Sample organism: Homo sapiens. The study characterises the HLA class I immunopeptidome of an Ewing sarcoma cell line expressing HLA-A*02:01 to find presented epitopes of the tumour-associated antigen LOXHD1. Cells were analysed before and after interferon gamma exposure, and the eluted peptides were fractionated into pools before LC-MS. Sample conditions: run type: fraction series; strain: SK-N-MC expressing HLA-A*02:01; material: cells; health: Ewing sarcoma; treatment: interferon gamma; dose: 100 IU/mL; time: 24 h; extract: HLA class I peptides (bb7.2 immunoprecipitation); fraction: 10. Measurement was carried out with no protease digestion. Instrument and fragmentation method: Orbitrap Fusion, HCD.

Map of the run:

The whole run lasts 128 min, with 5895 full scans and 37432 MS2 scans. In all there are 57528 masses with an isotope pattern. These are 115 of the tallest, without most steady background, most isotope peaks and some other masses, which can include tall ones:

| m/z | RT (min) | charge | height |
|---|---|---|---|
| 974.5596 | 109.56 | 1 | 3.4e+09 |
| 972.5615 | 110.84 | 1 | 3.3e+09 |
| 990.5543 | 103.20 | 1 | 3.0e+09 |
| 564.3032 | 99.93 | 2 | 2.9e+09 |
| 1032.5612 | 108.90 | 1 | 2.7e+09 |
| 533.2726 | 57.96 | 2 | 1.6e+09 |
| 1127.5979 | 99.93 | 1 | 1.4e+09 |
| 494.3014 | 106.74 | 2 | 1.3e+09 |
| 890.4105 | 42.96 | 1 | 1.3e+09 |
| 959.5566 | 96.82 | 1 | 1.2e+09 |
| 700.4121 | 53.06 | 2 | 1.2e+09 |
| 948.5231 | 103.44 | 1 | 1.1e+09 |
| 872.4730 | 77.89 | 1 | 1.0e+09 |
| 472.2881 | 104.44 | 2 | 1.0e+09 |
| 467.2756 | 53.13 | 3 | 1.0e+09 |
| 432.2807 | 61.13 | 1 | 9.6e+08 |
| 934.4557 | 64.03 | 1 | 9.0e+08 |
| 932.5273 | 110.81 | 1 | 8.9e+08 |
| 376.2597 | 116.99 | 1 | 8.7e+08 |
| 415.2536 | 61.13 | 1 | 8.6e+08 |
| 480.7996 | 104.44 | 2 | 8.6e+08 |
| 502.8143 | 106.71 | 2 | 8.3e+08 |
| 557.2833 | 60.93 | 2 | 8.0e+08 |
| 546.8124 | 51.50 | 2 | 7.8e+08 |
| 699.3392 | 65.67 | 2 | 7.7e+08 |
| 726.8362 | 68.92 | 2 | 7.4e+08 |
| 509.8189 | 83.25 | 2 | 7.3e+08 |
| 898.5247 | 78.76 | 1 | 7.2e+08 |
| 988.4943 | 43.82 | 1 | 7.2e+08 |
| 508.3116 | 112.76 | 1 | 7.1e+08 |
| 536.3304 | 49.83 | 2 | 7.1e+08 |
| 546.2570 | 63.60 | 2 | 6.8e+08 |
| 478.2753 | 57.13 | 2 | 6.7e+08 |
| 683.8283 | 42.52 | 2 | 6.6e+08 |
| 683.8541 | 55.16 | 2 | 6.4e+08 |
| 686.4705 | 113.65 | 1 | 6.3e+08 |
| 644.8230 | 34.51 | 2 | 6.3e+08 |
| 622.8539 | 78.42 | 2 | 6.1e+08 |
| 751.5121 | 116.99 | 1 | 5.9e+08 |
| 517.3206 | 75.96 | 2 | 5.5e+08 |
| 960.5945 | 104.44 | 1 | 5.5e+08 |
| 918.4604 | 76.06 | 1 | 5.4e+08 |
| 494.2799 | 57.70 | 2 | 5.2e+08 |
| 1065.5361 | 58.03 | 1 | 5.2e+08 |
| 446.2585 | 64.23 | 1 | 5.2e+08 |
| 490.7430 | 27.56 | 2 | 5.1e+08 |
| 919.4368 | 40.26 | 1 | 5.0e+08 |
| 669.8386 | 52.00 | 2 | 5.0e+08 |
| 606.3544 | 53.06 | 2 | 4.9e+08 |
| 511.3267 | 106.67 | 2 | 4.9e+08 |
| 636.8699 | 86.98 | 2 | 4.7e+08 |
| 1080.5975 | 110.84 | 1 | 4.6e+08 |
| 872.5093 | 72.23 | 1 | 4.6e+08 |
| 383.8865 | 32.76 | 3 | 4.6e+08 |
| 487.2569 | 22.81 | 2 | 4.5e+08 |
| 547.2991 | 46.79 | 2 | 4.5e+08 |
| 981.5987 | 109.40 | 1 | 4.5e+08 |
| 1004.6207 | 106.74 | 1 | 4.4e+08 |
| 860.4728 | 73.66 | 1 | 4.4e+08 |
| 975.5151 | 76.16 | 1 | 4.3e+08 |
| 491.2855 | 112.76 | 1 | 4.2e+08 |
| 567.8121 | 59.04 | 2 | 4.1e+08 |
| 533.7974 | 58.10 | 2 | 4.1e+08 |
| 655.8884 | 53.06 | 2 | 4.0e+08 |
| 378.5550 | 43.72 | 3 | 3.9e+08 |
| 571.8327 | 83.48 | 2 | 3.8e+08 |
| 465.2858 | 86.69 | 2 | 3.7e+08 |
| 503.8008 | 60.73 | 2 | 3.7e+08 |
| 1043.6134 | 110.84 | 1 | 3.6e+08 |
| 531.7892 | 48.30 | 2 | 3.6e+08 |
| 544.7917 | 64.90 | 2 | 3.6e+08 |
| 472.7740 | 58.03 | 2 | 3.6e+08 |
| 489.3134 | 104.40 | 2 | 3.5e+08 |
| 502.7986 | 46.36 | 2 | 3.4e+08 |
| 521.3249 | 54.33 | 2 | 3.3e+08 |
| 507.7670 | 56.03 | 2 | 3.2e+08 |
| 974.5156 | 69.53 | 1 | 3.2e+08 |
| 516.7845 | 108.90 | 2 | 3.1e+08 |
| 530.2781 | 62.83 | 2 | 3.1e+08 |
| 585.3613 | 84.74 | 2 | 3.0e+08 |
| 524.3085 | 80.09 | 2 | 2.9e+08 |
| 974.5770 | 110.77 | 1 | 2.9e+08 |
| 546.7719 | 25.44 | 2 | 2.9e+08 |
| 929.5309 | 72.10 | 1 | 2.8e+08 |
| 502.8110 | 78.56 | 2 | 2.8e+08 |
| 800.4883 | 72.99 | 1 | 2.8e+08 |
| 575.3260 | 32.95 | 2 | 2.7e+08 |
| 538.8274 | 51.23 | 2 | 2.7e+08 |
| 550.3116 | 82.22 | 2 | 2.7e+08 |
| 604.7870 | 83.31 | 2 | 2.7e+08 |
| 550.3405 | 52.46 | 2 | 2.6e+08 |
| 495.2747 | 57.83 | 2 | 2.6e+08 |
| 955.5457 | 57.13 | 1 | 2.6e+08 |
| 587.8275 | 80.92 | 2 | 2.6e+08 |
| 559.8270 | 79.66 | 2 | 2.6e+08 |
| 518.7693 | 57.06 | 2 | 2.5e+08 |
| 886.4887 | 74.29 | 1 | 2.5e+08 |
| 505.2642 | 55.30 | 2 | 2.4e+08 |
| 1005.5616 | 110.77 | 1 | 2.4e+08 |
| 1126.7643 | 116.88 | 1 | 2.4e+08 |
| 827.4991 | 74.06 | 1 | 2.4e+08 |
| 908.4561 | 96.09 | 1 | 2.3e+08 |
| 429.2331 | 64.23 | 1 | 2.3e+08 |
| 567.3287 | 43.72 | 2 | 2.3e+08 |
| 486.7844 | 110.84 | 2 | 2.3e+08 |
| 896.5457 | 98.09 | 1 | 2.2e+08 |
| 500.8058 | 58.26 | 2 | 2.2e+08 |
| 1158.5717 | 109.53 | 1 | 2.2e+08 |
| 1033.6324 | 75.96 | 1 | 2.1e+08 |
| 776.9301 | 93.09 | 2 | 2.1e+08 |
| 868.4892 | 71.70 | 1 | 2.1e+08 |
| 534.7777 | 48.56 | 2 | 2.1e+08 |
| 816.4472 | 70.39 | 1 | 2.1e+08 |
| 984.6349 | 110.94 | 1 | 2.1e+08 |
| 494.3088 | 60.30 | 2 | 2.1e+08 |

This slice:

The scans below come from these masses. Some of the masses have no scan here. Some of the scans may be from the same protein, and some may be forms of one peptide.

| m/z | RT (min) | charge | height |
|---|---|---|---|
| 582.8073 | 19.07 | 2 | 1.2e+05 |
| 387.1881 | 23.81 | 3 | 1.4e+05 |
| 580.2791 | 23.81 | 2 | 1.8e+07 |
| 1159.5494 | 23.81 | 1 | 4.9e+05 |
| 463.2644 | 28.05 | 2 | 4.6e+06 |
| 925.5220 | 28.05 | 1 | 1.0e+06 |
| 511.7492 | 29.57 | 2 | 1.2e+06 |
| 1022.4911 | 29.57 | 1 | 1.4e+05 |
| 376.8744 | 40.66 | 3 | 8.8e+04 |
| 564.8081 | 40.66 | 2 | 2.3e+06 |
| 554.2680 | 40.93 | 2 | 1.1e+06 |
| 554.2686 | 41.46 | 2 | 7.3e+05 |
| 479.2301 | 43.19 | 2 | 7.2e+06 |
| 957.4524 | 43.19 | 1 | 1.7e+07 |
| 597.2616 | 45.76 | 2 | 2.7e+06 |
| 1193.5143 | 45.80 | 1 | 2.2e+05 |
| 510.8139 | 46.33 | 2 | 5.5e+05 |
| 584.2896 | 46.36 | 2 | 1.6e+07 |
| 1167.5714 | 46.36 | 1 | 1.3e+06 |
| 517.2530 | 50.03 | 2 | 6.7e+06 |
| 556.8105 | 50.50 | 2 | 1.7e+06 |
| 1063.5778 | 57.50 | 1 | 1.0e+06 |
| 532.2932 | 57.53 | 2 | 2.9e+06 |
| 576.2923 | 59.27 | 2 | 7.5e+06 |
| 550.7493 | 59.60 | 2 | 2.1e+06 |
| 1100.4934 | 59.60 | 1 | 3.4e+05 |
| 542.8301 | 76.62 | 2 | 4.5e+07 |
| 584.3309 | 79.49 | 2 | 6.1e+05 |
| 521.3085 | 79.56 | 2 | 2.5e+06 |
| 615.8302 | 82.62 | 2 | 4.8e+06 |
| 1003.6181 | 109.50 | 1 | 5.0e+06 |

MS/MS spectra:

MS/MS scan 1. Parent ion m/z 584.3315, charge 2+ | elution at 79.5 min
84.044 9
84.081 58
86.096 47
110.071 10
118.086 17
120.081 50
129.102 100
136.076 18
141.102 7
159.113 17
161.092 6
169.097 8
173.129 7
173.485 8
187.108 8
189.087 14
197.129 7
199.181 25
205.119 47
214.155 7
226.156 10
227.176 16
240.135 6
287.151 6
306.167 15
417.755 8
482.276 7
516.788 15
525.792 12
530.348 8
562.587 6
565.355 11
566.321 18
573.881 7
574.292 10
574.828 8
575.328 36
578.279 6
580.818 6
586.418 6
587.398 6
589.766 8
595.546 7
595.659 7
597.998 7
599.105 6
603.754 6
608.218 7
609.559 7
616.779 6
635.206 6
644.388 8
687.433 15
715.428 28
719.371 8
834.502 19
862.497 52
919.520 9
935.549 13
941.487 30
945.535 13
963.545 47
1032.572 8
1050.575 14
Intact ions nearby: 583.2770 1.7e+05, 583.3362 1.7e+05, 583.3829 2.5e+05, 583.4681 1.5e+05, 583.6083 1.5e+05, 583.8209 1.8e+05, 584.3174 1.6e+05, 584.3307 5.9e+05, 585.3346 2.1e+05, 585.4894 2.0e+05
Putative IDs:
  LLFRNAFTSV [0.99]
Protein: N-sulphoglucosamine sulphohydrolase (SGSH, P51688)
Assigned peaks: 86.096 [imm. L/I]; 118.086 [y1]; 120.081 [imm. F]; 161.092 [int TS-CO]; 187.108 [y2-H2O]; 189.087 [int TS]; 199.181 [a2]; 205.119 [y2]; 227.176 [b2]; 306.167 [y3]; 482.276 [b8^2]; 516.788 [b9-H2O^2]; 525.792 [b9^2]; 530.348 [b4]; 575.328 [parent-H2O^2]; 644.388 [b5]; 687.433 [a6]; 715.428 [b6]; 834.502 [a7]; 862.497 [b7]; 935.549 [a8]; 941.487 [y8]; 945.535 [b8-H2O]; 963.545 [b8]; 1032.572 [b9-H2O]; 1050.575 [b9]

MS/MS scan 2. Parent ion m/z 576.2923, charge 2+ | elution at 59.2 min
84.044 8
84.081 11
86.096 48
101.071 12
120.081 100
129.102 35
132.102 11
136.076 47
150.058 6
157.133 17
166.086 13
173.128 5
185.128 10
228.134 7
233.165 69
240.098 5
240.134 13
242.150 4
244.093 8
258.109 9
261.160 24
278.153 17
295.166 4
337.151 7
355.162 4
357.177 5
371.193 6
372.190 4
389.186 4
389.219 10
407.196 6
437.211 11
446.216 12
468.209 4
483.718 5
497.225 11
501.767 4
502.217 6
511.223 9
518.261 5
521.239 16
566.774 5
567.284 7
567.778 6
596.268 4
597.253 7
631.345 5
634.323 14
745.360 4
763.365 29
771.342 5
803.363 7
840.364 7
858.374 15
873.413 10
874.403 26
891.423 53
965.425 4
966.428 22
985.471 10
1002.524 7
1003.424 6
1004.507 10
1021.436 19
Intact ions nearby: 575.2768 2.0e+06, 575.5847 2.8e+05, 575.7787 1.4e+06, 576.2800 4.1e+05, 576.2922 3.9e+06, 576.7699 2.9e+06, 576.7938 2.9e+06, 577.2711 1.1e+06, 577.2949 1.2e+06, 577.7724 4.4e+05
Putative IDs:
  FLQELNEKM [0.99]
Protein: Interferon-induced protein with tetratricopeptide repeats 2 (IFIT2, P09913)
Assigned peaks: 84.044 [imm. E-H2O]; 84.081 [imm. K-NH3]; 86.096 [imm. L/I]; 101.071 [imm. Q]; 120.081 [imm. F]; 150.058 [y1]; 228.134 [int LN]; 233.165 [a2]; 240.098 [int QE-H2O]; 242.150 [int LQ]; 244.093 [int NE]; 258.109 [int QE]; 261.160 [b2]; 278.153 [y2]; 357.177 [int ELN]; 371.193 [int LQE]; 372.190 [b3-NH3]; 389.186 [y3-H2O]; 389.219 [b3]; 407.196 [y3]; 437.211 [y7-H2O^2]; 446.216 [y7^2]; 501.767 [b8^2]; 518.261 [b4]; 521.239 [y4]; 567.284 [parent-H2O^2]; 567.778 [parent-NH3^2]; 631.345 [b5]; 634.323 [y5]; 745.360 [y6-H2O]; 763.365 [y6]; 873.413 [y7-H2O]; 874.403 [y7-NH3]; 891.423 [y7]; 1002.524 [b8]; 1004.507 [y8]

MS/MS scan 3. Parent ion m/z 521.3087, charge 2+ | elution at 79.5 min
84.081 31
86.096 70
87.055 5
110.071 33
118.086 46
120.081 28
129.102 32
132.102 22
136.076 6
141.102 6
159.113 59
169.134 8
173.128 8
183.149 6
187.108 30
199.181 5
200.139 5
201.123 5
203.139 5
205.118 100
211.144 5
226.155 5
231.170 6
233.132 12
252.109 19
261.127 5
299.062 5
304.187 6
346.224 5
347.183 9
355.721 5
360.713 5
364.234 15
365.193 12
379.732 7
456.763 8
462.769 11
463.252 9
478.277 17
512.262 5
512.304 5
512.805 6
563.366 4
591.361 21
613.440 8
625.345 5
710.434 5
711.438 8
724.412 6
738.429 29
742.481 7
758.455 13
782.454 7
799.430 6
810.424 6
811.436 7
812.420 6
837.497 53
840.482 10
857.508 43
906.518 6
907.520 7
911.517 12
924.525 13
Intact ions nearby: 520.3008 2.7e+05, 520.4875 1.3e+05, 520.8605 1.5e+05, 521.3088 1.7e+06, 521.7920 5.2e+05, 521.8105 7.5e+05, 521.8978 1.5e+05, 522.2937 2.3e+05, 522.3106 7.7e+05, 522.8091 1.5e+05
Putative IDs:
  LIHNLFVSV [0.99]
Protein: Protein polybromo-1 (PBRM1, Q86U86)
Assigned peaks: 86.096 [imm. L/I]; 87.055 [imm. N]; 110.071 [imm. H]; 118.086 [y1]; 120.081 [imm. F]; 187.108 [y2-H2O]; 199.181 [a2]; 205.118 [y2]; 252.109 [int HN]; 304.187 [y3]; 346.224 [b3-H2O]; 360.713 [b6-H2O^2]; 364.234 [b3]; 365.193 [int IHN]; 462.769 [b8^2]; 478.277 [b4]; 512.262 [int HNLF]; 512.304 [parent-H2O^2]; 512.805 [parent-H2O^2 13C]; 563.366 [a5]; 591.361 [b5]; 710.434 [a6]; 738.429 [b6]; 837.497 [b7]; 906.518 [b8-H2O]; 907.520 [b8-H2O 13C]; 924.525 [b8]

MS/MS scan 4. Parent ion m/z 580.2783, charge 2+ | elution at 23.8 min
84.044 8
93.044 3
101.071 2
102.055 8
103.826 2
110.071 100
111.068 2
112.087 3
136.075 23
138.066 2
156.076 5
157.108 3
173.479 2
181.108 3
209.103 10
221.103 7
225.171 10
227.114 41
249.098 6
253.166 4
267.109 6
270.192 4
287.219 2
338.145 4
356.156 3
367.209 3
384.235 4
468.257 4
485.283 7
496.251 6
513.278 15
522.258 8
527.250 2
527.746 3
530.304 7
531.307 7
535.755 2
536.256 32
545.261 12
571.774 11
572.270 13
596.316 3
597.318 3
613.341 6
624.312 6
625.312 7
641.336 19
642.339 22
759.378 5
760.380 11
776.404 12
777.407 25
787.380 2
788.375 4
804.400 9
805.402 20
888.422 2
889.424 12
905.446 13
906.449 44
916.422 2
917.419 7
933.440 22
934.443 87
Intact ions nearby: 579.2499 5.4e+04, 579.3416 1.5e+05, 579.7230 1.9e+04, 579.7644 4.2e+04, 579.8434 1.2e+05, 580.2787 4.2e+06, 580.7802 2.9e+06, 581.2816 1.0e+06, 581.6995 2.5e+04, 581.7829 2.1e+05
Putative IDs:
  RLNEQYEHA [0.99]
Protein: Caprin-1 (CAPRIN1, Q14444)
Assigned peaks: 84.044 [imm. E-H2O]; 101.071 [imm. Q]; 102.055 [imm. E]; 110.071 [imm. H]; 112.087 [imm. R-NH3]; 136.075 [imm. Y]; 209.103 [y2-H2O]; 227.114 [y2]; 253.166 [b2-NH3]; 270.192 [b2]; 338.145 [y3-H2O]; 356.156 [y3]; 367.209 [b3-NH3]; 384.235 [b3]; 485.283 [a4]; 496.251 [b4-NH3]; 513.278 [b4]; 535.755 [b8^2]; 613.341 [a5]; 624.312 [b5-NH3]; 641.336 [b5]; 776.404 [a6]; 787.380 [b6-NH3]; 804.400 [b6]; 905.446 [a7]; 916.422 [b7-NH3]; 933.440 [b7]

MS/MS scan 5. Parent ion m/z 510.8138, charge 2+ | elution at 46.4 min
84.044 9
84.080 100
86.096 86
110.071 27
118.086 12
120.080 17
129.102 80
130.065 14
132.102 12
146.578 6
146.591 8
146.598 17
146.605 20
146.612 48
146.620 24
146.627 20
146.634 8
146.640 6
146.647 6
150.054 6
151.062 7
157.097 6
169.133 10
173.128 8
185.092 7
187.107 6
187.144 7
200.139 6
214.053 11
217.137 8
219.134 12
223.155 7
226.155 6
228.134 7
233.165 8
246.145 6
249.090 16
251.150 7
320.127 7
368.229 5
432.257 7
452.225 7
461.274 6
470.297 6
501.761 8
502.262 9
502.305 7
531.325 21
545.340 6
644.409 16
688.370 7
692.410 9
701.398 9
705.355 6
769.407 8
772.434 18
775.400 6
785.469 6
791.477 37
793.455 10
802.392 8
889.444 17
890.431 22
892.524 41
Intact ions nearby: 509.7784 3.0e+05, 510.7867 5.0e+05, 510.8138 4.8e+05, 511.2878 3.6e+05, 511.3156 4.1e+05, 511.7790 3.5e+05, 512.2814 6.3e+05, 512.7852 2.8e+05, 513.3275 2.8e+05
Putative IDs:
  KTFIGTVRV [0.98]
Protein: Solute carrier family 12 member 6 (SLC12A6, Q9UHW9)
Assigned peaks: 84.080 [imm. K-NH3]; 86.096 [imm. L/I]; 118.086 [y1]; 120.080 [imm. F]; 502.305 [parent-NH3^2]; 531.325 [y5]; 644.409 [y6]; 791.477 [y7]; 892.524 [y8]

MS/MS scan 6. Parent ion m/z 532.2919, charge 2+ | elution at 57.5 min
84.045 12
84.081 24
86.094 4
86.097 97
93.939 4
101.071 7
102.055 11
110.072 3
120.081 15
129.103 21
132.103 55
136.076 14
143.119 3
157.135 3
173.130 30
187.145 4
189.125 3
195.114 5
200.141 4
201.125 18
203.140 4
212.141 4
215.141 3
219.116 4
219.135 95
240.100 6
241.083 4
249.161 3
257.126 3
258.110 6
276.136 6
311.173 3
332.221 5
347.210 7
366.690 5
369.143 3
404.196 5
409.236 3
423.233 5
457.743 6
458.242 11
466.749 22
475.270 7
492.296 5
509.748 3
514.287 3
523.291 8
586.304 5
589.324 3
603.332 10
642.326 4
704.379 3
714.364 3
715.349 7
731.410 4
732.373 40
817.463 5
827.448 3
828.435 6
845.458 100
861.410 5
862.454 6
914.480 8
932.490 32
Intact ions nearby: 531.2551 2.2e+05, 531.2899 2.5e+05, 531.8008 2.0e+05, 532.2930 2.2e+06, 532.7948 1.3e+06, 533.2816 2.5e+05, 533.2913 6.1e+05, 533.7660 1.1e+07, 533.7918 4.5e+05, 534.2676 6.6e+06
Putative IDs:
  KAFQQEISL [0.99]
Protein: Nesprin-1 (SYNE1, Q8NF91)
Assigned peaks: 84.045 [imm. E-H2O]; 84.081 [imm. K-NH3]; 86.097 [imm. L/I]; 101.071 [imm. Q]; 102.055 [imm. E]; 120.081 [imm. F]; 132.103 [y1]; 200.141 [b2]; 201.125 [y2-H2O]; 219.116 [int AF]; 219.135 [y2]; 240.100 [int QE-H2O]; 257.126 [int QQ]; 258.110 [int QE]; 276.136 [int FQ]; 332.221 [y3]; 347.210 [b3]; 366.690 [b6^2]; 404.196 [int FQQ]; 423.233 [b7^2]; 457.743 [b8-H2O^2]; 458.242 [b4-NH3]; 466.749 [b8^2]; 475.270 [b4]; 523.291 [parent-H2O^2]; 586.304 [b5-NH3]; 589.324 [y5]; 603.332 [b5]; 704.379 [a6]; 714.364 [b6-H2O]; 715.349 [b6-NH3]; 732.373 [b6]; 817.463 [a7]; 827.448 [b7-H2O]; 828.435 [b7-NH3]; 845.458 [b7]; 914.480 [b8-H2O]; 932.490 [b8]

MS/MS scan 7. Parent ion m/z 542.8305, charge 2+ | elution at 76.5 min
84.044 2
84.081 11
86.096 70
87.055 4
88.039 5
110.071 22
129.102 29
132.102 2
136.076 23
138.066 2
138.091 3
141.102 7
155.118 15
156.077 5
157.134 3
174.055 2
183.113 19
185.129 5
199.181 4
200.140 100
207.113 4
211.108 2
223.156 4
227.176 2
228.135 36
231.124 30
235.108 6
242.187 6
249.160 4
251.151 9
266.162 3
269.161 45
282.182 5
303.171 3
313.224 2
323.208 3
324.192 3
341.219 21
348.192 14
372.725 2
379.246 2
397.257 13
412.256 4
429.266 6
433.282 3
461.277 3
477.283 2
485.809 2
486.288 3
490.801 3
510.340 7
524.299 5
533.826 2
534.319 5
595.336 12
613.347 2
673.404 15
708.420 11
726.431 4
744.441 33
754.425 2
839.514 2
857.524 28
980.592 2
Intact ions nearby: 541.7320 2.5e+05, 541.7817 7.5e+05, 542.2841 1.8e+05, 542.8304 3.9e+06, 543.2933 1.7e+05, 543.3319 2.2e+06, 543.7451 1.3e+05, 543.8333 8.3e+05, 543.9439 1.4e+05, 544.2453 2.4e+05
Putative IDs:
  NLLAYLKHL [0.80]
  NLLAYIKHL [0.15]
The sequence fits with Ile and with Leu.
Protein: Interferon-induced protein with tetratricopeptide repeats 2 (IFIT2, P09913) (or a close relative)
Assigned peaks for the leading candidate: 84.081 [imm. K-NH3]; 86.096 [imm. L/I]; 87.055 [a1]; 110.071 [imm. H]; 132.102 [y1]; 136.076 [imm. Y]; 157.134 [int LA-CO]; 185.129 [int LA]; 199.181 [int LL-CO]; 200.140 [a2]; 207.113 [int AY-CO]; 211.108 [b2-NH3]; 227.176 [int LL]; 228.135 [b2]; 235.108 [int AY]; 242.187 [int LK]; 251.151 [y2-H2O]; 266.162 [int KH]; 269.161 [y2]; 313.224 [a3]; 323.208 [b3-H2O]; 324.192 [b3-NH3]; 341.219 [b3]; 348.192 [int LAY]; 372.725 [y6^2]; 379.246 [y3-H2O]; 397.257 [y3]; 412.256 [b4]; 429.266 [y7^2]; 461.277 [int LLAY]; 477.283 [b8^2]; 485.809 [y8^2]; 510.340 [y4]; 533.826 [parent-H2O^2]; 534.319 [parent-NH3^2]; 673.404 [y5]; 744.441 [y6]; 857.524 [y7]

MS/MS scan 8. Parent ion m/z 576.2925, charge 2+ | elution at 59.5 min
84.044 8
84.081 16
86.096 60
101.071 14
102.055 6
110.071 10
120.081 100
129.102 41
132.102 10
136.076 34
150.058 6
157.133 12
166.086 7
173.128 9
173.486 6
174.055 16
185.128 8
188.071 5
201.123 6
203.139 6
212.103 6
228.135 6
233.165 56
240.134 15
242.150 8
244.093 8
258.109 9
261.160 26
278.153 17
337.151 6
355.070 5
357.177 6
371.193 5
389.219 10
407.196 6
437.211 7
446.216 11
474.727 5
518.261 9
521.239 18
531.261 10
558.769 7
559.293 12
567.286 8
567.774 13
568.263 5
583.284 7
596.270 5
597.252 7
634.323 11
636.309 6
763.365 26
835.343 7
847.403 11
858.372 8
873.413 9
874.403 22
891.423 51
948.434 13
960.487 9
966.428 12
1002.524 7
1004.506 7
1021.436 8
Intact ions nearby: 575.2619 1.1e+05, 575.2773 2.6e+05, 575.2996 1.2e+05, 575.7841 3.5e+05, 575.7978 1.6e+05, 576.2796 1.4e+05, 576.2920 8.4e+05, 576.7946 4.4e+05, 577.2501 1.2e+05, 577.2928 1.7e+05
Same precursor as scan 2 and at about the same time. The peaks in common include scan 2's y2, y3, y4, y5, y6, y7, y7^2 and y8.
Putative IDs:
  FLQELNEKM [0.99]
Protein: Interferon-induced protein with tetratricopeptide repeats 2 (IFIT2, P09913)
Assigned peaks: 84.044 [imm. E-H2O]; 84.081 [imm. K-NH3]; 86.096 [imm. L/I]; 101.071 [imm. Q]; 102.055 [imm. E]; 120.081 [imm. F]; 150.058 [y1]; 228.135 [int LN]; 233.165 [a2]; 242.150 [int LQ]; 244.093 [int NE]; 258.109 [int QE]; 261.160 [b2]; 278.153 [y2]; 357.177 [int ELN]; 371.193 [int LQE]; 389.219 [b3]; 407.196 [y3]; 437.211 [y7-H2O^2]; 446.216 [y7^2]; 518.261 [b4]; 521.239 [y4]; 567.286 [parent-H2O^2]; 567.774 [parent-NH3^2]; 634.323 [y5]; 763.365 [y6]; 873.413 [y7-H2O]; 874.403 [y7-NH3]; 891.423 [y7]; 1002.524 [b8]; 1004.506 [y8]

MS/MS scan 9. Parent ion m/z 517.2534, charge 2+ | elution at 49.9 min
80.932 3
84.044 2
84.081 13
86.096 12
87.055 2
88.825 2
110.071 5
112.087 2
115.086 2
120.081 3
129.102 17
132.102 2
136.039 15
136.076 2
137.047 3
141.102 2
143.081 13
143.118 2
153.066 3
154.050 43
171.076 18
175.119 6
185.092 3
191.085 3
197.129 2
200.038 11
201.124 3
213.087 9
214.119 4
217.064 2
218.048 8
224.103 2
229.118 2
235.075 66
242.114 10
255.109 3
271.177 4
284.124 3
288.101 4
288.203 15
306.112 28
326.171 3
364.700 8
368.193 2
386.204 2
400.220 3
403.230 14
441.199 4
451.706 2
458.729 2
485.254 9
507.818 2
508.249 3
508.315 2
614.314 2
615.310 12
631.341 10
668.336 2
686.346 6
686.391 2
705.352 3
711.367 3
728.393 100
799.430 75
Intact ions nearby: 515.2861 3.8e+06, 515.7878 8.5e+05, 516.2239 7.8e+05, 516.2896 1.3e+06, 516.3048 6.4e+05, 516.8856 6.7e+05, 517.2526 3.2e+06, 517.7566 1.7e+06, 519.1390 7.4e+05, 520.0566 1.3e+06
Putative IDs:
  SM[+15.9949]APDLDRL [0.99]
Protein: Nesprin-1 (SYNE1, Q8NF91)
Assigned peaks: 86.096 [imm. L/I]; 112.087 [imm. R-NH3]; 132.102 [y1]; 171.076 [b2-CH4SO]; 185.092 [int PD-CO]; 201.124 [int DL-CO]; 213.087 [int PD]; 217.064 [b2-H2O]; 229.118 [int DL]; 235.075 [b2]; 242.114 [b3-CH4SO]; 271.177 [y2-NH3]; 284.124 [int APD]; 288.101 [b3-H2O]; 288.203 [y2]; 306.112 [b3]; 326.171 [int PDL]; 364.700 [y6^2]; 386.204 [y3-NH3]; 400.220 [y7^2]; 403.230 [y3]; 441.199 [int PDLD]; 451.706 [b8^2]; 485.254 [parent-CH4SO^2]; 508.249 [parent-H2O^2]; 614.314 [y5-NH3]; 631.341 [y5]; 711.367 [y6-NH3]; 728.393 [y6]; 799.430 [y7]

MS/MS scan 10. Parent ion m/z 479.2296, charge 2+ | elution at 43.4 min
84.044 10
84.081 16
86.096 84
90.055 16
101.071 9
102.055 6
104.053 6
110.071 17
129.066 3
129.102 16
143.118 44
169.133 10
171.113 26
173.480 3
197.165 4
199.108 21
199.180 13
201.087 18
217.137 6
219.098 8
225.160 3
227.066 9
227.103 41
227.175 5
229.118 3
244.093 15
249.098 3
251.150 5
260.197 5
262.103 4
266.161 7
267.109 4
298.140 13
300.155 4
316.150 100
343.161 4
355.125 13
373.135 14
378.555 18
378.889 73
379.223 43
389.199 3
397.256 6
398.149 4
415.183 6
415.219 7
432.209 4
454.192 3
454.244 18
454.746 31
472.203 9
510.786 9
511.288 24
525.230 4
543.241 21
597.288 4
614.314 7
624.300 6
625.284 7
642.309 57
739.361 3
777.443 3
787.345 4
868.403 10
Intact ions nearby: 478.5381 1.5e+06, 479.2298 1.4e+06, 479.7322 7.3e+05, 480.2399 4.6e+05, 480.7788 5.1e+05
Putative IDs:
  AVEDQVPEA [0.99]
Protein: Caprin-1 (CAPRIN1, Q14444)
Assigned peaks: 84.044 [imm. E-H2O]; 90.055 [y1]; 101.071 [imm. Q]; 102.055 [imm. E]; 143.118 [a2]; 171.113 [b2]; 201.087 [y2-H2O]; 219.098 [y2]; 298.140 [y3-H2O]; 300.155 [b3]; 316.150 [y3]; 343.161 [int DQV]; 355.125 [int EDQ-H2O]; 373.135 [int EDQ]; 415.183 [b4]; 415.219 [y4]; 472.203 [int VEDQ]; 525.230 [b5-H2O]; 543.241 [b5]; 614.314 [a6]; 624.300 [b6-H2O]; 625.284 [b6-NH3]; 642.309 [b6]; 739.361 [b7]; 787.345 [y7]; 868.403 [b8]

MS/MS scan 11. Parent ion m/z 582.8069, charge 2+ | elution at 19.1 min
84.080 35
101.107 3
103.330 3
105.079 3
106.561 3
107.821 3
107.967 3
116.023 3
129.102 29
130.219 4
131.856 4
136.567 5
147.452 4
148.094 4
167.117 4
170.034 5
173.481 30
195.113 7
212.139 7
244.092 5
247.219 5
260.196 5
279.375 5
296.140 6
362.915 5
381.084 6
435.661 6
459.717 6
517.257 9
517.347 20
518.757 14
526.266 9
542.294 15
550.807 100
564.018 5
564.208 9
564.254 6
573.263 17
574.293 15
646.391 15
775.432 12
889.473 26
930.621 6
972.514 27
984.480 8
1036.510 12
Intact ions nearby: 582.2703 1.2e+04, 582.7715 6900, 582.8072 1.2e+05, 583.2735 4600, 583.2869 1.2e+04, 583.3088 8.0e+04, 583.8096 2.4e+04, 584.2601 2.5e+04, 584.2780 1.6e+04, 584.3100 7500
Putative IDs:
  KM[+15.9949]NEETRKL [0.99]
Protein: Protein FAM3A (FAM3A, P98173)
Assigned peaks: 84.080 [imm. K-NH3]; 101.107 [a1]; 212.139 [b2-CH4SO]; 260.196 [y2]; 517.257 [b8^2]; 517.347 [y4]; 518.757 [y8^2]; 550.807 [parent-CH4SO^2]; 574.293 [parent-NH3^2]; 646.391 [y5]; 775.432 [y6]; 889.473 [y7]; 972.514 [y8-CH4SO]; 1036.510 [y8]

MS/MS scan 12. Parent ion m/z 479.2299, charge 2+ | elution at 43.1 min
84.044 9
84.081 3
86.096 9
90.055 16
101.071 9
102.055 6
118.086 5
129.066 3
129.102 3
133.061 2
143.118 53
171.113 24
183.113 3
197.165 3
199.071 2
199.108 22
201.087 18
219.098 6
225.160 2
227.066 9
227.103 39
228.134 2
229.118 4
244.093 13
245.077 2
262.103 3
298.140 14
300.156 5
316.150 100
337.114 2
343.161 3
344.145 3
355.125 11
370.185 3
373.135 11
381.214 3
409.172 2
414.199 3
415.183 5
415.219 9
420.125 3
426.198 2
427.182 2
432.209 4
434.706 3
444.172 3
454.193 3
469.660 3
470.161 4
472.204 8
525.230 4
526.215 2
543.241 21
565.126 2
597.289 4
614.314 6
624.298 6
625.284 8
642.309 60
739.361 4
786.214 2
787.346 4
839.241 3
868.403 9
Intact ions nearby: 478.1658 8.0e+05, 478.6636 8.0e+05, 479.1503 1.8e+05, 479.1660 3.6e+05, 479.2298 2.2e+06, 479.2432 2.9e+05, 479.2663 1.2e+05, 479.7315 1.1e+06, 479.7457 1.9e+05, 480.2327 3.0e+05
The same precursor as scan 10 and at about the same time. Recurring here: scan 10's b6, b7, b8, y1, y2, y3, y4 and y7.
Putative IDs:
  AVEDQVPEA [0.99]
Protein: Caprin-1 (CAPRIN1, Q14444)
Assigned peaks: 84.044 [imm. E-H2O]; 90.055 [y1]; 101.071 [imm. Q]; 102.055 [imm. E]; 143.118 [a2]; 171.113 [b2]; 199.108 [int PE-CO]; 201.087 [y2-H2O]; 219.098 [y2]; 227.066 [int ED-H2O]; 227.103 [int PE]; 228.134 [int QV]; 229.118 [int VE]; 244.093 [int DQ]; 245.077 [int ED]; 298.140 [y3-H2O]; 300.156 [b3]; 316.150 [y3]; 343.161 [int DQV]; 344.145 [int VED]; 355.125 [int EDQ-H2O]; 373.135 [int EDQ]; 415.183 [b4]; 415.219 [y4]; 472.204 [int VEDQ]; 525.230 [b5-H2O]; 526.215 [b5-NH3]; 543.241 [b5]; 614.314 [a6]; 624.298 [b6-H2O]; 625.284 [b6-NH3]; 642.309 [b6]; 739.361 [b7]; 787.346 [y7]; 868.403 [b8]

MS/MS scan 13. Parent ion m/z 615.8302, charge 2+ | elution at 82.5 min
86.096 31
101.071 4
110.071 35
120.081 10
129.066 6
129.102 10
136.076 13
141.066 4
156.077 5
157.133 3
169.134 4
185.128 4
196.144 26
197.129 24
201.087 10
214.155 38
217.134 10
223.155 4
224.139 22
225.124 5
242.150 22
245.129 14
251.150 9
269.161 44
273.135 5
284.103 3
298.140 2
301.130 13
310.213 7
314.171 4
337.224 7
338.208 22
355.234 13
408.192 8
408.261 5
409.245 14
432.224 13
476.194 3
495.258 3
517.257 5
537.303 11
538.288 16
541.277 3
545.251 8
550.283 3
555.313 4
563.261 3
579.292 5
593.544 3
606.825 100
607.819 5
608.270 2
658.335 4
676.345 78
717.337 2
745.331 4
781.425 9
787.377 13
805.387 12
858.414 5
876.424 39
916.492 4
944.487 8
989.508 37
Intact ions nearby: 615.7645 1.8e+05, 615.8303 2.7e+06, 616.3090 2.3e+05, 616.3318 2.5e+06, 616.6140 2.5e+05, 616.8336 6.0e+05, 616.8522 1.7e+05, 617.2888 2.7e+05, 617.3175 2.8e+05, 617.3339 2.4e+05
Putative IDs:
  QLIAEPFYHL [0.99]
Protein: Protein polybromo-1 (PBRM1, Q86U86)
Assigned peaks: 86.096 [imm. L/I]; 101.071 [a1]; 110.071 [imm. H]; 120.081 [imm. F]; 136.076 [imm. Y]; 157.133 [int IA-CO]; 185.128 [int IA]; 201.087 [int AE]; 214.155 [a2]; 217.134 [int PF-CO]; 224.139 [b2-H2O]; 225.124 [b2-NH3]; 242.150 [b2]; 245.129 [int PF]; 251.150 [y2-H2O]; 269.161 [y2]; 273.135 [int YH-CO]; 298.140 [int AEP]; 301.130 [int YH]; 314.171 [int IAE]; 337.224 [b3-H2O]; 338.208 [b3-NH3]; 355.234 [b3]; 408.192 [int PFY]; 408.261 [b4-H2O]; 409.245 [b4-NH3]; 432.224 [y3]; 495.258 [y8^2]; 537.303 [b5-H2O]; 538.288 [b5-NH3]; 541.277 [b9-H2O^2]; 545.251 [int PFYH]; 550.283 [b9^2]; 555.313 [b5]; 579.292 [y4]; 606.825 [parent-H2O^2]; 676.345 [y5]; 781.425 [b7-H2O]; 787.377 [y6-H2O]; 805.387 [y6]; 858.414 [y7-H2O]; 876.424 [y7]; 944.487 [b8-H2O]; 989.508 [y8]

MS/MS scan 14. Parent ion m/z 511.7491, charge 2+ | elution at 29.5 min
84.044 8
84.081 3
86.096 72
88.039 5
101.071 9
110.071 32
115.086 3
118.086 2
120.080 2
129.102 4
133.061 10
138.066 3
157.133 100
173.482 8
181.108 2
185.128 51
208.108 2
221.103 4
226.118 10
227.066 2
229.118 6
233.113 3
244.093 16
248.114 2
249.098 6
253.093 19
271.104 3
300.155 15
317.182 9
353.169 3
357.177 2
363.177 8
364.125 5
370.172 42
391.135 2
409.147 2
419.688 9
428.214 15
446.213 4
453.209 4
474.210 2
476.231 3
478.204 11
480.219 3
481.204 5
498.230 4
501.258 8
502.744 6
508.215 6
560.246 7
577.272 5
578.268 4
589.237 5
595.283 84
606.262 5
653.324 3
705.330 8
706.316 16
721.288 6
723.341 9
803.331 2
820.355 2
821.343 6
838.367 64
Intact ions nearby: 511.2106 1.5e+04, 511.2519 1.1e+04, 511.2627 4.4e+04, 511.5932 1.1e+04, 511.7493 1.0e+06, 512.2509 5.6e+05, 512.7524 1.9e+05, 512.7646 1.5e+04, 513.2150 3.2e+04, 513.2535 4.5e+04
Putative IDs:
  ALDQPQHDV [0.99]
Protein: Coiled-coil domain-containing protein 144A (CCDC144A, A2RUR9) (or a close relative)
Assigned peaks: 84.044 [imm. Q-NH3]; 86.096 [imm. L/I]; 88.039 [imm. D]; 101.071 [imm. Q]; 110.071 [imm. H]; 118.086 [y1]; 157.133 [a2]; 185.128 [b2]; 226.118 [int QP]; 229.118 [int LD]; 233.113 [y2]; 244.093 [int DQ]; 253.093 [int HD]; 300.155 [b3]; 353.169 [y6-H2O^2]; 357.177 [int LDQ]; 363.177 [int PQH]; 370.172 [y3]; 419.688 [y7^2]; 428.214 [b4]; 453.209 [b8^2]; 476.231 [y8^2]; 478.204 [int PQHD]; 480.219 [y4-H2O]; 481.204 [y4-NH3]; 498.230 [y4]; 502.744 [parent-H2O^2]; 577.272 [y5-H2O]; 595.283 [y5]; 653.324 [b6]; 705.330 [y6-H2O]; 706.316 [y6-NH3]; 723.341 [y6]; 820.355 [y7-H2O]; 821.343 [y7-NH3]; 838.367 [y7]

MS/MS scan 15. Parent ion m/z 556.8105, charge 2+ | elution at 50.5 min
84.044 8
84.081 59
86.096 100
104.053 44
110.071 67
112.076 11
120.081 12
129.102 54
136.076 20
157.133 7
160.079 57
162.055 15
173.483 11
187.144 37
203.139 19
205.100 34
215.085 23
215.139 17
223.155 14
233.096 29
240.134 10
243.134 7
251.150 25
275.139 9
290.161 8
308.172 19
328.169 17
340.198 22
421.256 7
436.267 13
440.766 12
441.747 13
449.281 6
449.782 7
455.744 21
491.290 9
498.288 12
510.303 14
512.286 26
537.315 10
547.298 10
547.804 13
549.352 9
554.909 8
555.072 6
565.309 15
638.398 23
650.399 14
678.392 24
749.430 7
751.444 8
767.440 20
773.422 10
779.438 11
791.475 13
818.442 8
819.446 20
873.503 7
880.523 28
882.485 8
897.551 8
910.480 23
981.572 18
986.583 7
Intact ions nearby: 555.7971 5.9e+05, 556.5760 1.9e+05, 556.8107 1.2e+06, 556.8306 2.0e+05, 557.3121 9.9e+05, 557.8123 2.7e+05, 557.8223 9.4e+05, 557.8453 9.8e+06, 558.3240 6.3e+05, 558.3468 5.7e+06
Putative IDs:
  MTLEKGLHLA [0.99]
Protein: Nesprin-1 (SYNE1, Q8NF91)
Assigned peaks: 84.044 [imm. E-H2O]; 84.081 [imm. K-NH3]; 86.096 [imm. L/I]; 104.053 [imm. M]; 110.071 [imm. H]; 187.144 [int TL-CO]; 203.139 [y2]; 205.100 [a2]; 215.085 [b2-H2O]; 215.139 [int TL]; 223.155 [int LH-CO]; 233.096 [b2]; 243.134 [int LE]; 251.150 [int LH]; 308.172 [int GLH]; 328.169 [b3-H2O]; 340.198 [y3]; 421.256 [int GLHL]; 436.267 [int KGLH]; 440.766 [y8^2]; 455.744 [b8^2]; 491.290 [y9^2]; 510.303 [y5]; 512.286 [b9^2]; 547.804 [parent-H2O^2]; 638.398 [y6]; 749.430 [y7-H2O]; 767.440 [y7]; 773.422 [b7]; 880.523 [y8]; 882.485 [a8]; 910.480 [b8]; 981.572 [y9]

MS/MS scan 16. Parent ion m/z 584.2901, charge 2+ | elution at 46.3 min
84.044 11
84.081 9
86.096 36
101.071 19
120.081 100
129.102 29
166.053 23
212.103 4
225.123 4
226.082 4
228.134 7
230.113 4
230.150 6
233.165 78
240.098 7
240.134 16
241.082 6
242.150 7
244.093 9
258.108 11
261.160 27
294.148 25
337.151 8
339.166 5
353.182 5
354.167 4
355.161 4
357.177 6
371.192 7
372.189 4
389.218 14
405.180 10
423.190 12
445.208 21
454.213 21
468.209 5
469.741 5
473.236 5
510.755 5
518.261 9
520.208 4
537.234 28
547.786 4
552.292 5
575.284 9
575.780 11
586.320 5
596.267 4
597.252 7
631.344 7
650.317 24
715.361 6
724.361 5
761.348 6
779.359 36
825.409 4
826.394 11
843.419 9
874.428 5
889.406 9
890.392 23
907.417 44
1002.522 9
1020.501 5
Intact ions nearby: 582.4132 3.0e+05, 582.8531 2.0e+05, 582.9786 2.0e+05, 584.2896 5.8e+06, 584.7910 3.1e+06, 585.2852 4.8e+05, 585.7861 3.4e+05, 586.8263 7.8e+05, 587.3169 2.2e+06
Relative to scan 8, the neutral mass is about 16.00 Da heavier. Shared peaks include that scan's b2, b3, b4 and b8. Moved by the same mass: that scan's y1 to 166.053, y2 to 294.148, y3 to 423.190, y4 to 537.234, y5 to 650.317.
Putative IDs:
  FLQELNEKM[+15.9949] [0.99]
Protein: Interferon-induced protein with tetratricopeptide repeats 2 (IFIT2, P09913)
Assigned peaks: 84.044 [imm. E-H2O]; 84.081 [imm. K-NH3]; 86.096 [imm. L/I]; 101.071 [imm. Q]; 120.081 [imm. F]; 166.053 [y1]; 226.082 [int NE-H2O]; 228.134 [int LN]; 230.113 [int QE-CO]; 230.150 [y2-CH4SO]; 233.165 [a2]; 240.098 [int QE-H2O]; 242.150 [int LQ]; 244.093 [int NE]; 258.108 [int QE]; 261.160 [b2]; 294.148 [y2]; 339.166 [int ELN-H2O]; 353.182 [int LQE-H2O]; 357.177 [int ELN]; 371.192 [int LQE]; 372.189 [b3-NH3]; 389.218 [b3]; 405.180 [y3-H2O]; 423.190 [y3]; 445.208 [y7-H2O^2]; 454.213 [y7^2]; 473.236 [y4-CH4SO]; 510.755 [y8^2]; 518.261 [b4]; 520.208 [y4-NH3]; 537.234 [y4]; 552.292 [parent-CH4SO^2]; 575.284 [parent-H2O^2]; 575.780 [parent-NH3^2]; 586.320 [y5-CH4SO]; 631.344 [b5]; 650.317 [y5]; 715.361 [y6-CH4SO]; 761.348 [y6-H2O]; 779.359 [y6]; 843.419 [y7-CH4SO]; 874.428 [b7]; 889.406 [y7-H2O]; 890.392 [y7-NH3]; 907.417 [y7]; 1002.522 [b8]; 1020.501 [y8]

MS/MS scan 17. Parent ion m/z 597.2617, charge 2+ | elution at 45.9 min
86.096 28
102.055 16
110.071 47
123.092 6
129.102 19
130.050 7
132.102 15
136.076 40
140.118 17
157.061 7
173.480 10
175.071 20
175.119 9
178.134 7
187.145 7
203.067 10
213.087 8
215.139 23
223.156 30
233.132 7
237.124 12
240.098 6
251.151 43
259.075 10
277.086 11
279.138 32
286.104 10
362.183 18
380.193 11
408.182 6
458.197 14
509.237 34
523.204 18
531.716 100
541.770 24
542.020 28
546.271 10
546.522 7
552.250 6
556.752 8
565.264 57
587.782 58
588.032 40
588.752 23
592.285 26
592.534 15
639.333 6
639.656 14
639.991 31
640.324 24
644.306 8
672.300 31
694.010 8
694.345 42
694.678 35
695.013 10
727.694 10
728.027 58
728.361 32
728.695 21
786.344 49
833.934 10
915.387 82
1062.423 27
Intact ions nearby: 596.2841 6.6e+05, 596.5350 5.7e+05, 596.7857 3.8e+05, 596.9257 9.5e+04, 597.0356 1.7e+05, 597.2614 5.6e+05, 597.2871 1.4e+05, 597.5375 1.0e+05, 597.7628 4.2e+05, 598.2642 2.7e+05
Putative IDs:
  HLEEYNEM[+15.9949]L [0.99]
Protein: Nesprin-1 (SYNE1, Q8NF91)
Assigned peaks: 86.096 [imm. L/I]; 102.055 [imm. E]; 110.071 [imm. H]; 132.102 [y1]; 136.076 [imm. Y]; 215.139 [y2-CH4SO]; 223.156 [a2]; 251.151 [b2]; 259.075 [int EM[+15.9949]-H2O]; 277.086 [int EM[+15.9949]]; 279.138 [y2]; 362.183 [b3-H2O]; 380.193 [b3]; 408.182 [y3]; 458.197 [b7^2]; 509.237 [b4]; 523.204 [b8-NH3^2]; 531.716 [b8^2]; 565.264 [parent-CH4SO^2]; 588.752 [parent-NH3^2]; 644.306 [a5]; 672.300 [b5]; 786.344 [b6]; 915.387 [b7]; 1062.423 [b8]

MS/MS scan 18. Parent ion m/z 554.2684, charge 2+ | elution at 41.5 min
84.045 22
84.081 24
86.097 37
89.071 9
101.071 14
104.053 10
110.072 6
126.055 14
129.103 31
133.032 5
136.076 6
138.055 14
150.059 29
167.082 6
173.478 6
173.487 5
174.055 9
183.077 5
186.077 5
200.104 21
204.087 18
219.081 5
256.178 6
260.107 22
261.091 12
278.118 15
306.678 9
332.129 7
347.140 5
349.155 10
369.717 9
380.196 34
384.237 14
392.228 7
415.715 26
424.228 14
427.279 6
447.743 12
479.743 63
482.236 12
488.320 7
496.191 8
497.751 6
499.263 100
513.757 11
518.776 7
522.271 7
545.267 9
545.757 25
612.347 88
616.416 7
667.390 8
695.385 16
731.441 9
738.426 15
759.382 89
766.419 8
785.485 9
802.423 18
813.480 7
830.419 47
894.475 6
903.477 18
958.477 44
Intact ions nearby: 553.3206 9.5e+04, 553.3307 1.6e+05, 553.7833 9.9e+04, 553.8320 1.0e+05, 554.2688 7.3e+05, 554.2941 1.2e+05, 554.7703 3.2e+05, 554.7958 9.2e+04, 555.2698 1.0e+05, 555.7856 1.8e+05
Putative IDs:
  RVQDLM[+15.9949]AQM [0.99]
Protein: Caprin-1 (CAPRIN1, Q14444)
Assigned peaks: 84.045 [imm. Q-NH3]; 86.097 [imm. L/I]; 101.071 [imm. Q]; 104.053 [imm. M]; 150.059 [y1]; 200.104 [int AQ]; 219.081 [int M[+15.9949]A]; 256.178 [b2]; 260.107 [y2-H2O]; 261.091 [y2-NH3]; 278.118 [y2]; 306.678 [b5^2]; 332.129 [y3-NH3]; 347.140 [int M[+15.9949]AQ]; 349.155 [y3]; 380.196 [b6^2]; 384.237 [b3]; 415.715 [b7^2]; 479.743 [b8^2]; 482.236 [b4-NH3]; 496.191 [y4]; 499.263 [b4]; 522.271 [parent-CH4SO^2]; 545.267 [parent-H2O^2]; 545.757 [parent-NH3^2]; 612.347 [b5]; 695.385 [b6-CH4SO]; 759.382 [b6]; 766.419 [b7-CH4SO]; 802.423 [a7]; 830.419 [b7]; 958.477 [b8]

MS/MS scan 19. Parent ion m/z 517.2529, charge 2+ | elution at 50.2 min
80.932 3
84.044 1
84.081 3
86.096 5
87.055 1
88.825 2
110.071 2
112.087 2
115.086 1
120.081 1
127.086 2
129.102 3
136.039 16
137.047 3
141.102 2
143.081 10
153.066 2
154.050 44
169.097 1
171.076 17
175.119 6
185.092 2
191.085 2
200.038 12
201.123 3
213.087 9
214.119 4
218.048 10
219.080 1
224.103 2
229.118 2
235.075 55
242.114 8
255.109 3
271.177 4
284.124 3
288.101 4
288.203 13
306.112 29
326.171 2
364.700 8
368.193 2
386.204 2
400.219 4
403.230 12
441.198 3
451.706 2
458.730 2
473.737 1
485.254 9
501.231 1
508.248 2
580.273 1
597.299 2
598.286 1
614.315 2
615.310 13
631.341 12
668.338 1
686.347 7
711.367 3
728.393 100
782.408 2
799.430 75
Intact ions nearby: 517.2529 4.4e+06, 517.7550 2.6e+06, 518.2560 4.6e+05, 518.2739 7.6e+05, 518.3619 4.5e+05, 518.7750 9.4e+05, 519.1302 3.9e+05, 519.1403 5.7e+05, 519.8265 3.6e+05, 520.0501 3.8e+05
The same precursor as scan 9 and at about the same time. Shared peaks include scan 9's b8^2, y2, y3, y5, y6, y6^2, y7 and y7^2.
Putative IDs:
  SM[+15.9949]APDLDRL [0.99]
Protein: Nesprin-1 (SYNE1, Q8NF91)
Assigned peaks: 86.096 [imm. L/I]; 112.087 [imm. R-NH3]; 141.102 [int AP-CO]; 169.097 [int AP]; 171.076 [b2-CH4SO]; 185.092 [int PD-CO]; 191.085 [int M[+15.9949]A-CO]; 201.123 [int DL-CO]; 213.087 [int PD]; 219.080 [int M[+15.9949]A]; 229.118 [int DL]; 235.075 [b2]; 242.114 [b3-CH4SO]; 271.177 [y2-NH3]; 284.124 [int APD]; 288.101 [b3-H2O]; 288.203 [y2]; 306.112 [b3]; 326.171 [int PDL]; 364.700 [y6^2]; 386.204 [y3-NH3]; 400.219 [y7^2]; 403.230 [y3]; 441.198 [int PDLD]; 451.706 [b8^2]; 473.737 [y8^2]; 485.254 [parent-CH4SO^2]; 508.248 [parent-H2O^2]; 597.299 [int PDLDR]; 614.315 [y5-NH3]; 631.341 [y5]; 711.367 [y6-NH3]; 728.393 [y6]; 782.408 [y7-NH3]; 799.430 [y7]

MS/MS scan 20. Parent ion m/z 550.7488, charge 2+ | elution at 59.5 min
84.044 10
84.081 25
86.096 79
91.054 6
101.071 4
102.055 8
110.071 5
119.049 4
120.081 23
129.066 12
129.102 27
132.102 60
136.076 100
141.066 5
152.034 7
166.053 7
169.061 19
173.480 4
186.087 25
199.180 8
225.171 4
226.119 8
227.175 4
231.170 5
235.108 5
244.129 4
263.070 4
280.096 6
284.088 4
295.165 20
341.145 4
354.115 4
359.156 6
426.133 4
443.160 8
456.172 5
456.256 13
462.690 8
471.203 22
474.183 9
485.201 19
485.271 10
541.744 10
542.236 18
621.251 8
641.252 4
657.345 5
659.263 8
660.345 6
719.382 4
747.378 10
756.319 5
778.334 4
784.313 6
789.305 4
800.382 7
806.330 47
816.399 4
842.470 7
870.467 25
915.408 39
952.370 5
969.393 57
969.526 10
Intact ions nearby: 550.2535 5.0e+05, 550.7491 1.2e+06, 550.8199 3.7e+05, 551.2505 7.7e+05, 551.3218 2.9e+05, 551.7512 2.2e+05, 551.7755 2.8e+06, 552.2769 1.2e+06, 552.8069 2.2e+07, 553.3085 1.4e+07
Putative IDs:
  GQDDKDFYL [0.99]
Protein: Nesprin-1 (SYNE1, Q8NF91)
Assigned peaks: 84.044 [imm. Q-NH3]; 84.081 [imm. K-NH3]; 86.096 [imm. L/I]; 101.071 [imm. Q]; 120.081 [imm. F]; 132.102 [y1]; 136.076 [imm. Y]; 169.061 [b2-NH3]; 186.087 [b2]; 244.129 [int DK]; 284.088 [b3-NH3]; 295.165 [y2]; 359.156 [int DDK]; 474.183 [int DDKD]; 485.201 [b8^2]; 541.744 [parent-H2O^2]; 542.236 [parent-NH3^2]; 641.252 [b6-H2O]; 659.263 [b6]; 778.334 [a7]; 789.305 [b7-NH3]; 800.382 [y6]; 806.330 [b7]; 915.408 [y7]; 952.370 [b8-NH3]; 969.393 [b8]

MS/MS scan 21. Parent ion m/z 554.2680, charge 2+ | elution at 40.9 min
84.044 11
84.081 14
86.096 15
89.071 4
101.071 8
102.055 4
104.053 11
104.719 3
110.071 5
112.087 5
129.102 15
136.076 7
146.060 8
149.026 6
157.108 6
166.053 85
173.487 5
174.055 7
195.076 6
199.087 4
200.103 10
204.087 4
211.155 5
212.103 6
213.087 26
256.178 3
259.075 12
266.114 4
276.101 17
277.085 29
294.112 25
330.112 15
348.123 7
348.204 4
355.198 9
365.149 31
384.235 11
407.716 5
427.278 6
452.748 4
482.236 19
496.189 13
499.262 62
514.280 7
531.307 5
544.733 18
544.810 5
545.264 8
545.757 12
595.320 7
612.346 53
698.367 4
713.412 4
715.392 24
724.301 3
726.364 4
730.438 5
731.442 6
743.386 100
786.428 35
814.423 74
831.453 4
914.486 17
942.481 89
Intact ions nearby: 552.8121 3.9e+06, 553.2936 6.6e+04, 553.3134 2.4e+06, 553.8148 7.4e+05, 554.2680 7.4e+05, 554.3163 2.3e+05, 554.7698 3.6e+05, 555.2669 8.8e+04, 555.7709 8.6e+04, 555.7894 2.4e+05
The same precursor as scan 18. A modification may sit on another residue here, which would move the fragments between the two sites. The peaks in common include scan 18's b2, b3, b4, b5 and y4.
Putative IDs:
  RVQDLMAQM[+15.9949] [0.99]
Protein: Caprin-1 (CAPRIN1, Q14444)
Assigned peaks: 84.044 [imm. Q-NH3]; 86.096 [imm. L/I]; 101.071 [imm. Q]; 102.055 [y1-CH4SO]; 104.053 [imm. M]; 112.087 [imm. R-NH3]; 166.053 [y1]; 200.103 [int AQ]; 256.178 [b2]; 276.101 [y2-H2O]; 277.085 [y2-NH3]; 294.112 [y2]; 348.123 [y3-NH3]; 365.149 [y3]; 384.235 [b3]; 407.716 [b7^2]; 482.236 [b4-NH3]; 496.189 [y4]; 499.262 [b4]; 545.264 [parent-H2O^2]; 545.757 [parent-NH3^2]; 595.320 [b5-NH3]; 612.346 [b5]; 715.392 [a6]; 724.301 [y6]; 726.364 [b6-NH3]; 743.386 [b6]; 786.428 [a7]; 814.423 [b7]; 914.486 [a8]; 942.481 [b8]

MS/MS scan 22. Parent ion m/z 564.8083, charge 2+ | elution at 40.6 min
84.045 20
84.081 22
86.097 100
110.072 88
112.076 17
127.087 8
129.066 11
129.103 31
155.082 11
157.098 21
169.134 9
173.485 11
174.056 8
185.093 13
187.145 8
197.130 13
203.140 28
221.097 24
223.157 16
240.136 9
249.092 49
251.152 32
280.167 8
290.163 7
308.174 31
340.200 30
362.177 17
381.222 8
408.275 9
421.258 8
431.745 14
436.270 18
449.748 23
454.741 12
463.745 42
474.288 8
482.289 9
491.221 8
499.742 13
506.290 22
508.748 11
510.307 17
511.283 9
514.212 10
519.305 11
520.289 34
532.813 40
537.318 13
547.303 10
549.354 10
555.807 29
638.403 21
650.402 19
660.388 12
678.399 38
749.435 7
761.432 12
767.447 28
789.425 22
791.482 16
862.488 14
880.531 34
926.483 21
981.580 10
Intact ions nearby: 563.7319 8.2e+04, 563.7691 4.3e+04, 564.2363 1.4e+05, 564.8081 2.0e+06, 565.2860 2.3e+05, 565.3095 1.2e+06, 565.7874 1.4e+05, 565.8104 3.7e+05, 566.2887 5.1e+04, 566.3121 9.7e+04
Relative to scan 15, this peptide measures about 16.00 Da heavier. The peaks in common include scan 15's y2, y3, y5, y6, y7, y8 and y9. Shifted by that mass, divided by the ion's charge: scan 15's b2 to 249.092, b7 to 789.425, b8 to 926.483, b8^2 to 463.745, b9^2 to 520.289.
Putative IDs:
  M[+15.9949]TLEKGLHLA [0.99]
Protein: Nesprin-1 (SYNE1, Q8NF91)
Assigned peaks: 84.045 [imm. E-H2O]; 84.081 [imm. K-NH3]; 86.097 [imm. L/I]; 110.072 [imm. H]; 185.093 [b2-CH4SO]; 203.140 [y2]; 221.097 [a2]; 223.157 [int LH-CO]; 249.092 [b2]; 251.152 [int LH]; 308.174 [int GLH]; 340.200 [y3]; 362.177 [b3]; 421.258 [int GLHL]; 436.270 [int KGLH]; 454.741 [b8-H2O^2]; 463.745 [b8^2]; 482.289 [y9-H2O^2]; 491.221 [b4]; 510.307 [y5]; 511.283 [b9-H2O^2]; 520.289 [b9^2]; 532.813 [parent-CH4SO^2]; 555.807 [parent-H2O^2]; 638.403 [y6]; 749.435 [y7-H2O]; 761.432 [a7]; 767.447 [y7]; 789.425 [b7]; 862.488 [b8-CH4SO]; 880.531 [y8]; 926.483 [b8]; 981.580 [y9]

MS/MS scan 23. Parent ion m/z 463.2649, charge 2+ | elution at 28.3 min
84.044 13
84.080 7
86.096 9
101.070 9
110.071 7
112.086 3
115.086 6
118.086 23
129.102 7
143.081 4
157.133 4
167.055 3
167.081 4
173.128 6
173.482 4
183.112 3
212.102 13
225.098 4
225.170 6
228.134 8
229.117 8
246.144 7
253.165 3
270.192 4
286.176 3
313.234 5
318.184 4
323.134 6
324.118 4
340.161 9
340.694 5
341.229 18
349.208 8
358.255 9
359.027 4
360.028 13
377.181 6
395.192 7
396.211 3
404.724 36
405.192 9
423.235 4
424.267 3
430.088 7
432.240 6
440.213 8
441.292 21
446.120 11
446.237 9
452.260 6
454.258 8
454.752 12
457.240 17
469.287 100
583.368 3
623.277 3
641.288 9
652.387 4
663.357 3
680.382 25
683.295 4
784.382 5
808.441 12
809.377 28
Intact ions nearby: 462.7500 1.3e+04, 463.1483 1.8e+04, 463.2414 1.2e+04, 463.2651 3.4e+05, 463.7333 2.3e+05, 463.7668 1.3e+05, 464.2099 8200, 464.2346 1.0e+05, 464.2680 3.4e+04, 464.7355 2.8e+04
Putative IDs:
  RLAQPNQV [0.99]
Protein: Caprin-1 (CAPRIN1, Q14444)
Assigned peaks: 84.044 [imm. Q-NH3]; 86.096 [imm. L/I]; 101.070 [imm. Q]; 112.086 [imm. R-NH3]; 118.086 [y1]; 212.102 [int PN]; 228.134 [y2-H2O]; 229.117 [y2-NH3]; 246.144 [y2]; 253.165 [b2-NH3]; 270.192 [b2]; 313.234 [a3]; 340.161 [int QPN]; 340.694 [b6^2]; 341.229 [b3]; 396.211 [b7-NH3^2]; 404.724 [b7^2]; 440.213 [y4-NH3]; 441.292 [a4]; 452.260 [b4-NH3]; 454.258 [parent-H2O^2]; 454.752 [parent-NH3^2]; 457.240 [y4]; 469.287 [b4]; 652.387 [a6]; 663.357 [b6-NH3]; 680.382 [b6]; 808.441 [b7]

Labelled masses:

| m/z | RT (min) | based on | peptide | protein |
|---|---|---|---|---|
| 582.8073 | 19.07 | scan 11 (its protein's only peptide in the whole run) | KM[+15.9949]NEETRKL | FAM3A (rests on one peptide) |
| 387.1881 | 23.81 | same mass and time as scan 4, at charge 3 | RLNEQYEHA | CAPRIN1 |
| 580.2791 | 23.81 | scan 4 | RLNEQYEHA | CAPRIN1 |
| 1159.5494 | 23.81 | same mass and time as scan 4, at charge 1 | RLNEQYEHA | CAPRIN1 |
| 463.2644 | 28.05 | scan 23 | RLAQPNQV | CAPRIN1 |
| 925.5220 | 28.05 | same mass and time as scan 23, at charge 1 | RLAQPNQV | CAPRIN1 |
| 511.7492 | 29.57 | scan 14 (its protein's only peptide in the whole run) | ALDQPQHDV | CCDC144A (or a close relative) (rests on one peptide) |
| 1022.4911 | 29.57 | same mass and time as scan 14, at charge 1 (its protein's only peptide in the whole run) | ALDQPQHDV | CCDC144A (or a close relative) (rests on one peptide) |
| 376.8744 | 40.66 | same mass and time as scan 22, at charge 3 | M[+15.9949]TLEKGLHLA | SYNE1 |
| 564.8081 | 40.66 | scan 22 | M[+15.9949]TLEKGLHLA | SYNE1 |
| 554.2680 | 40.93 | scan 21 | RVQDLMAQM[+15.9949] | CAPRIN1 |
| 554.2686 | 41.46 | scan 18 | RVQDLM[+15.9949]AQM | CAPRIN1 |
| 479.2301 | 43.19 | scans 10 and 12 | AVEDQVPEA | CAPRIN1 |
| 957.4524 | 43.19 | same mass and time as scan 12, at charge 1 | AVEDQVPEA | CAPRIN1 |
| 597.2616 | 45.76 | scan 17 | HLEEYNEM[+15.9949]L | SYNE1 |
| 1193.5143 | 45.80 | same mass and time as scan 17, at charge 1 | HLEEYNEM[+15.9949]L | SYNE1 |
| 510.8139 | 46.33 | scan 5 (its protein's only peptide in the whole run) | KTFIGTVRV | SLC12A6 (rests on one peptide) |
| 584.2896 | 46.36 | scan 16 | FLQELNEKM[+15.9949] | IFIT2 |
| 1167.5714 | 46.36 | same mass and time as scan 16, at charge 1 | FLQELNEKM[+15.9949] | IFIT2 |
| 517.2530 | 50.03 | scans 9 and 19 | SM[+15.9949]APDLDRL | SYNE1 |
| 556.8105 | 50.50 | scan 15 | MTLEKGLHLA | SYNE1 |
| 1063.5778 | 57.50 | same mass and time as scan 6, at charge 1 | KAFQQEISL | SYNE1 |
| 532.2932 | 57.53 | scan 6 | KAFQQEISL | SYNE1 |
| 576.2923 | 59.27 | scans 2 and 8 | FLQELNEKM | IFIT2 |
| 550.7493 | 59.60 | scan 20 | GQDDKDFYL | SYNE1 |
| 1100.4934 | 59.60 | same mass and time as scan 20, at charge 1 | GQDDKDFYL | SYNE1 |
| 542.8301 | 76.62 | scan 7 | NLLAYLKHL (I or L uncertain) | IFIT2 (or a close relative) |
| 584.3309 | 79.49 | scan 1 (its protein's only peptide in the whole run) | LLFRNAFTSV | SGSH (rests on one peptide) |
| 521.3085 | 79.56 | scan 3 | LIHNLFVSV | PBRM1 |
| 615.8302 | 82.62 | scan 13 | QLIAEPFYHL | PBRM1 |
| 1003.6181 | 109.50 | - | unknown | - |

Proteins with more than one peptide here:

- Scans 2, 7, 8 and 16: 2 peptides of Interferon-induced protein with tetratricopeptide repeats 2 (IFIT2, P09913). These scans cover residues 55-63 and 438-446 of its 472 residues. 1 of the peptides could also come from a close relative.
- Scans 3 and 13: 2 peptides of Protein polybromo-1 (PBRM1, Q86U86). These scans cover residues 402-411 and 781-789 of its 1689 residues.
- Scans 4, 10, 12, 18, 21 and 23: 4 peptides of Caprin-1 (CAPRIN1, Q14444). These scans cover residues 202-210, 267-275, 358-366 and 416-423 of its 709 residues.
- Scans 6, 9, 15, 17, 19, 20 and 22: 5 peptides of Nesprin-1 (SYNE1, Q8NF91). These scans cover residues 3809-3818, 5528-5536, 7405-7413, 8150-8158 and 8310-8318 of its 8797 residues.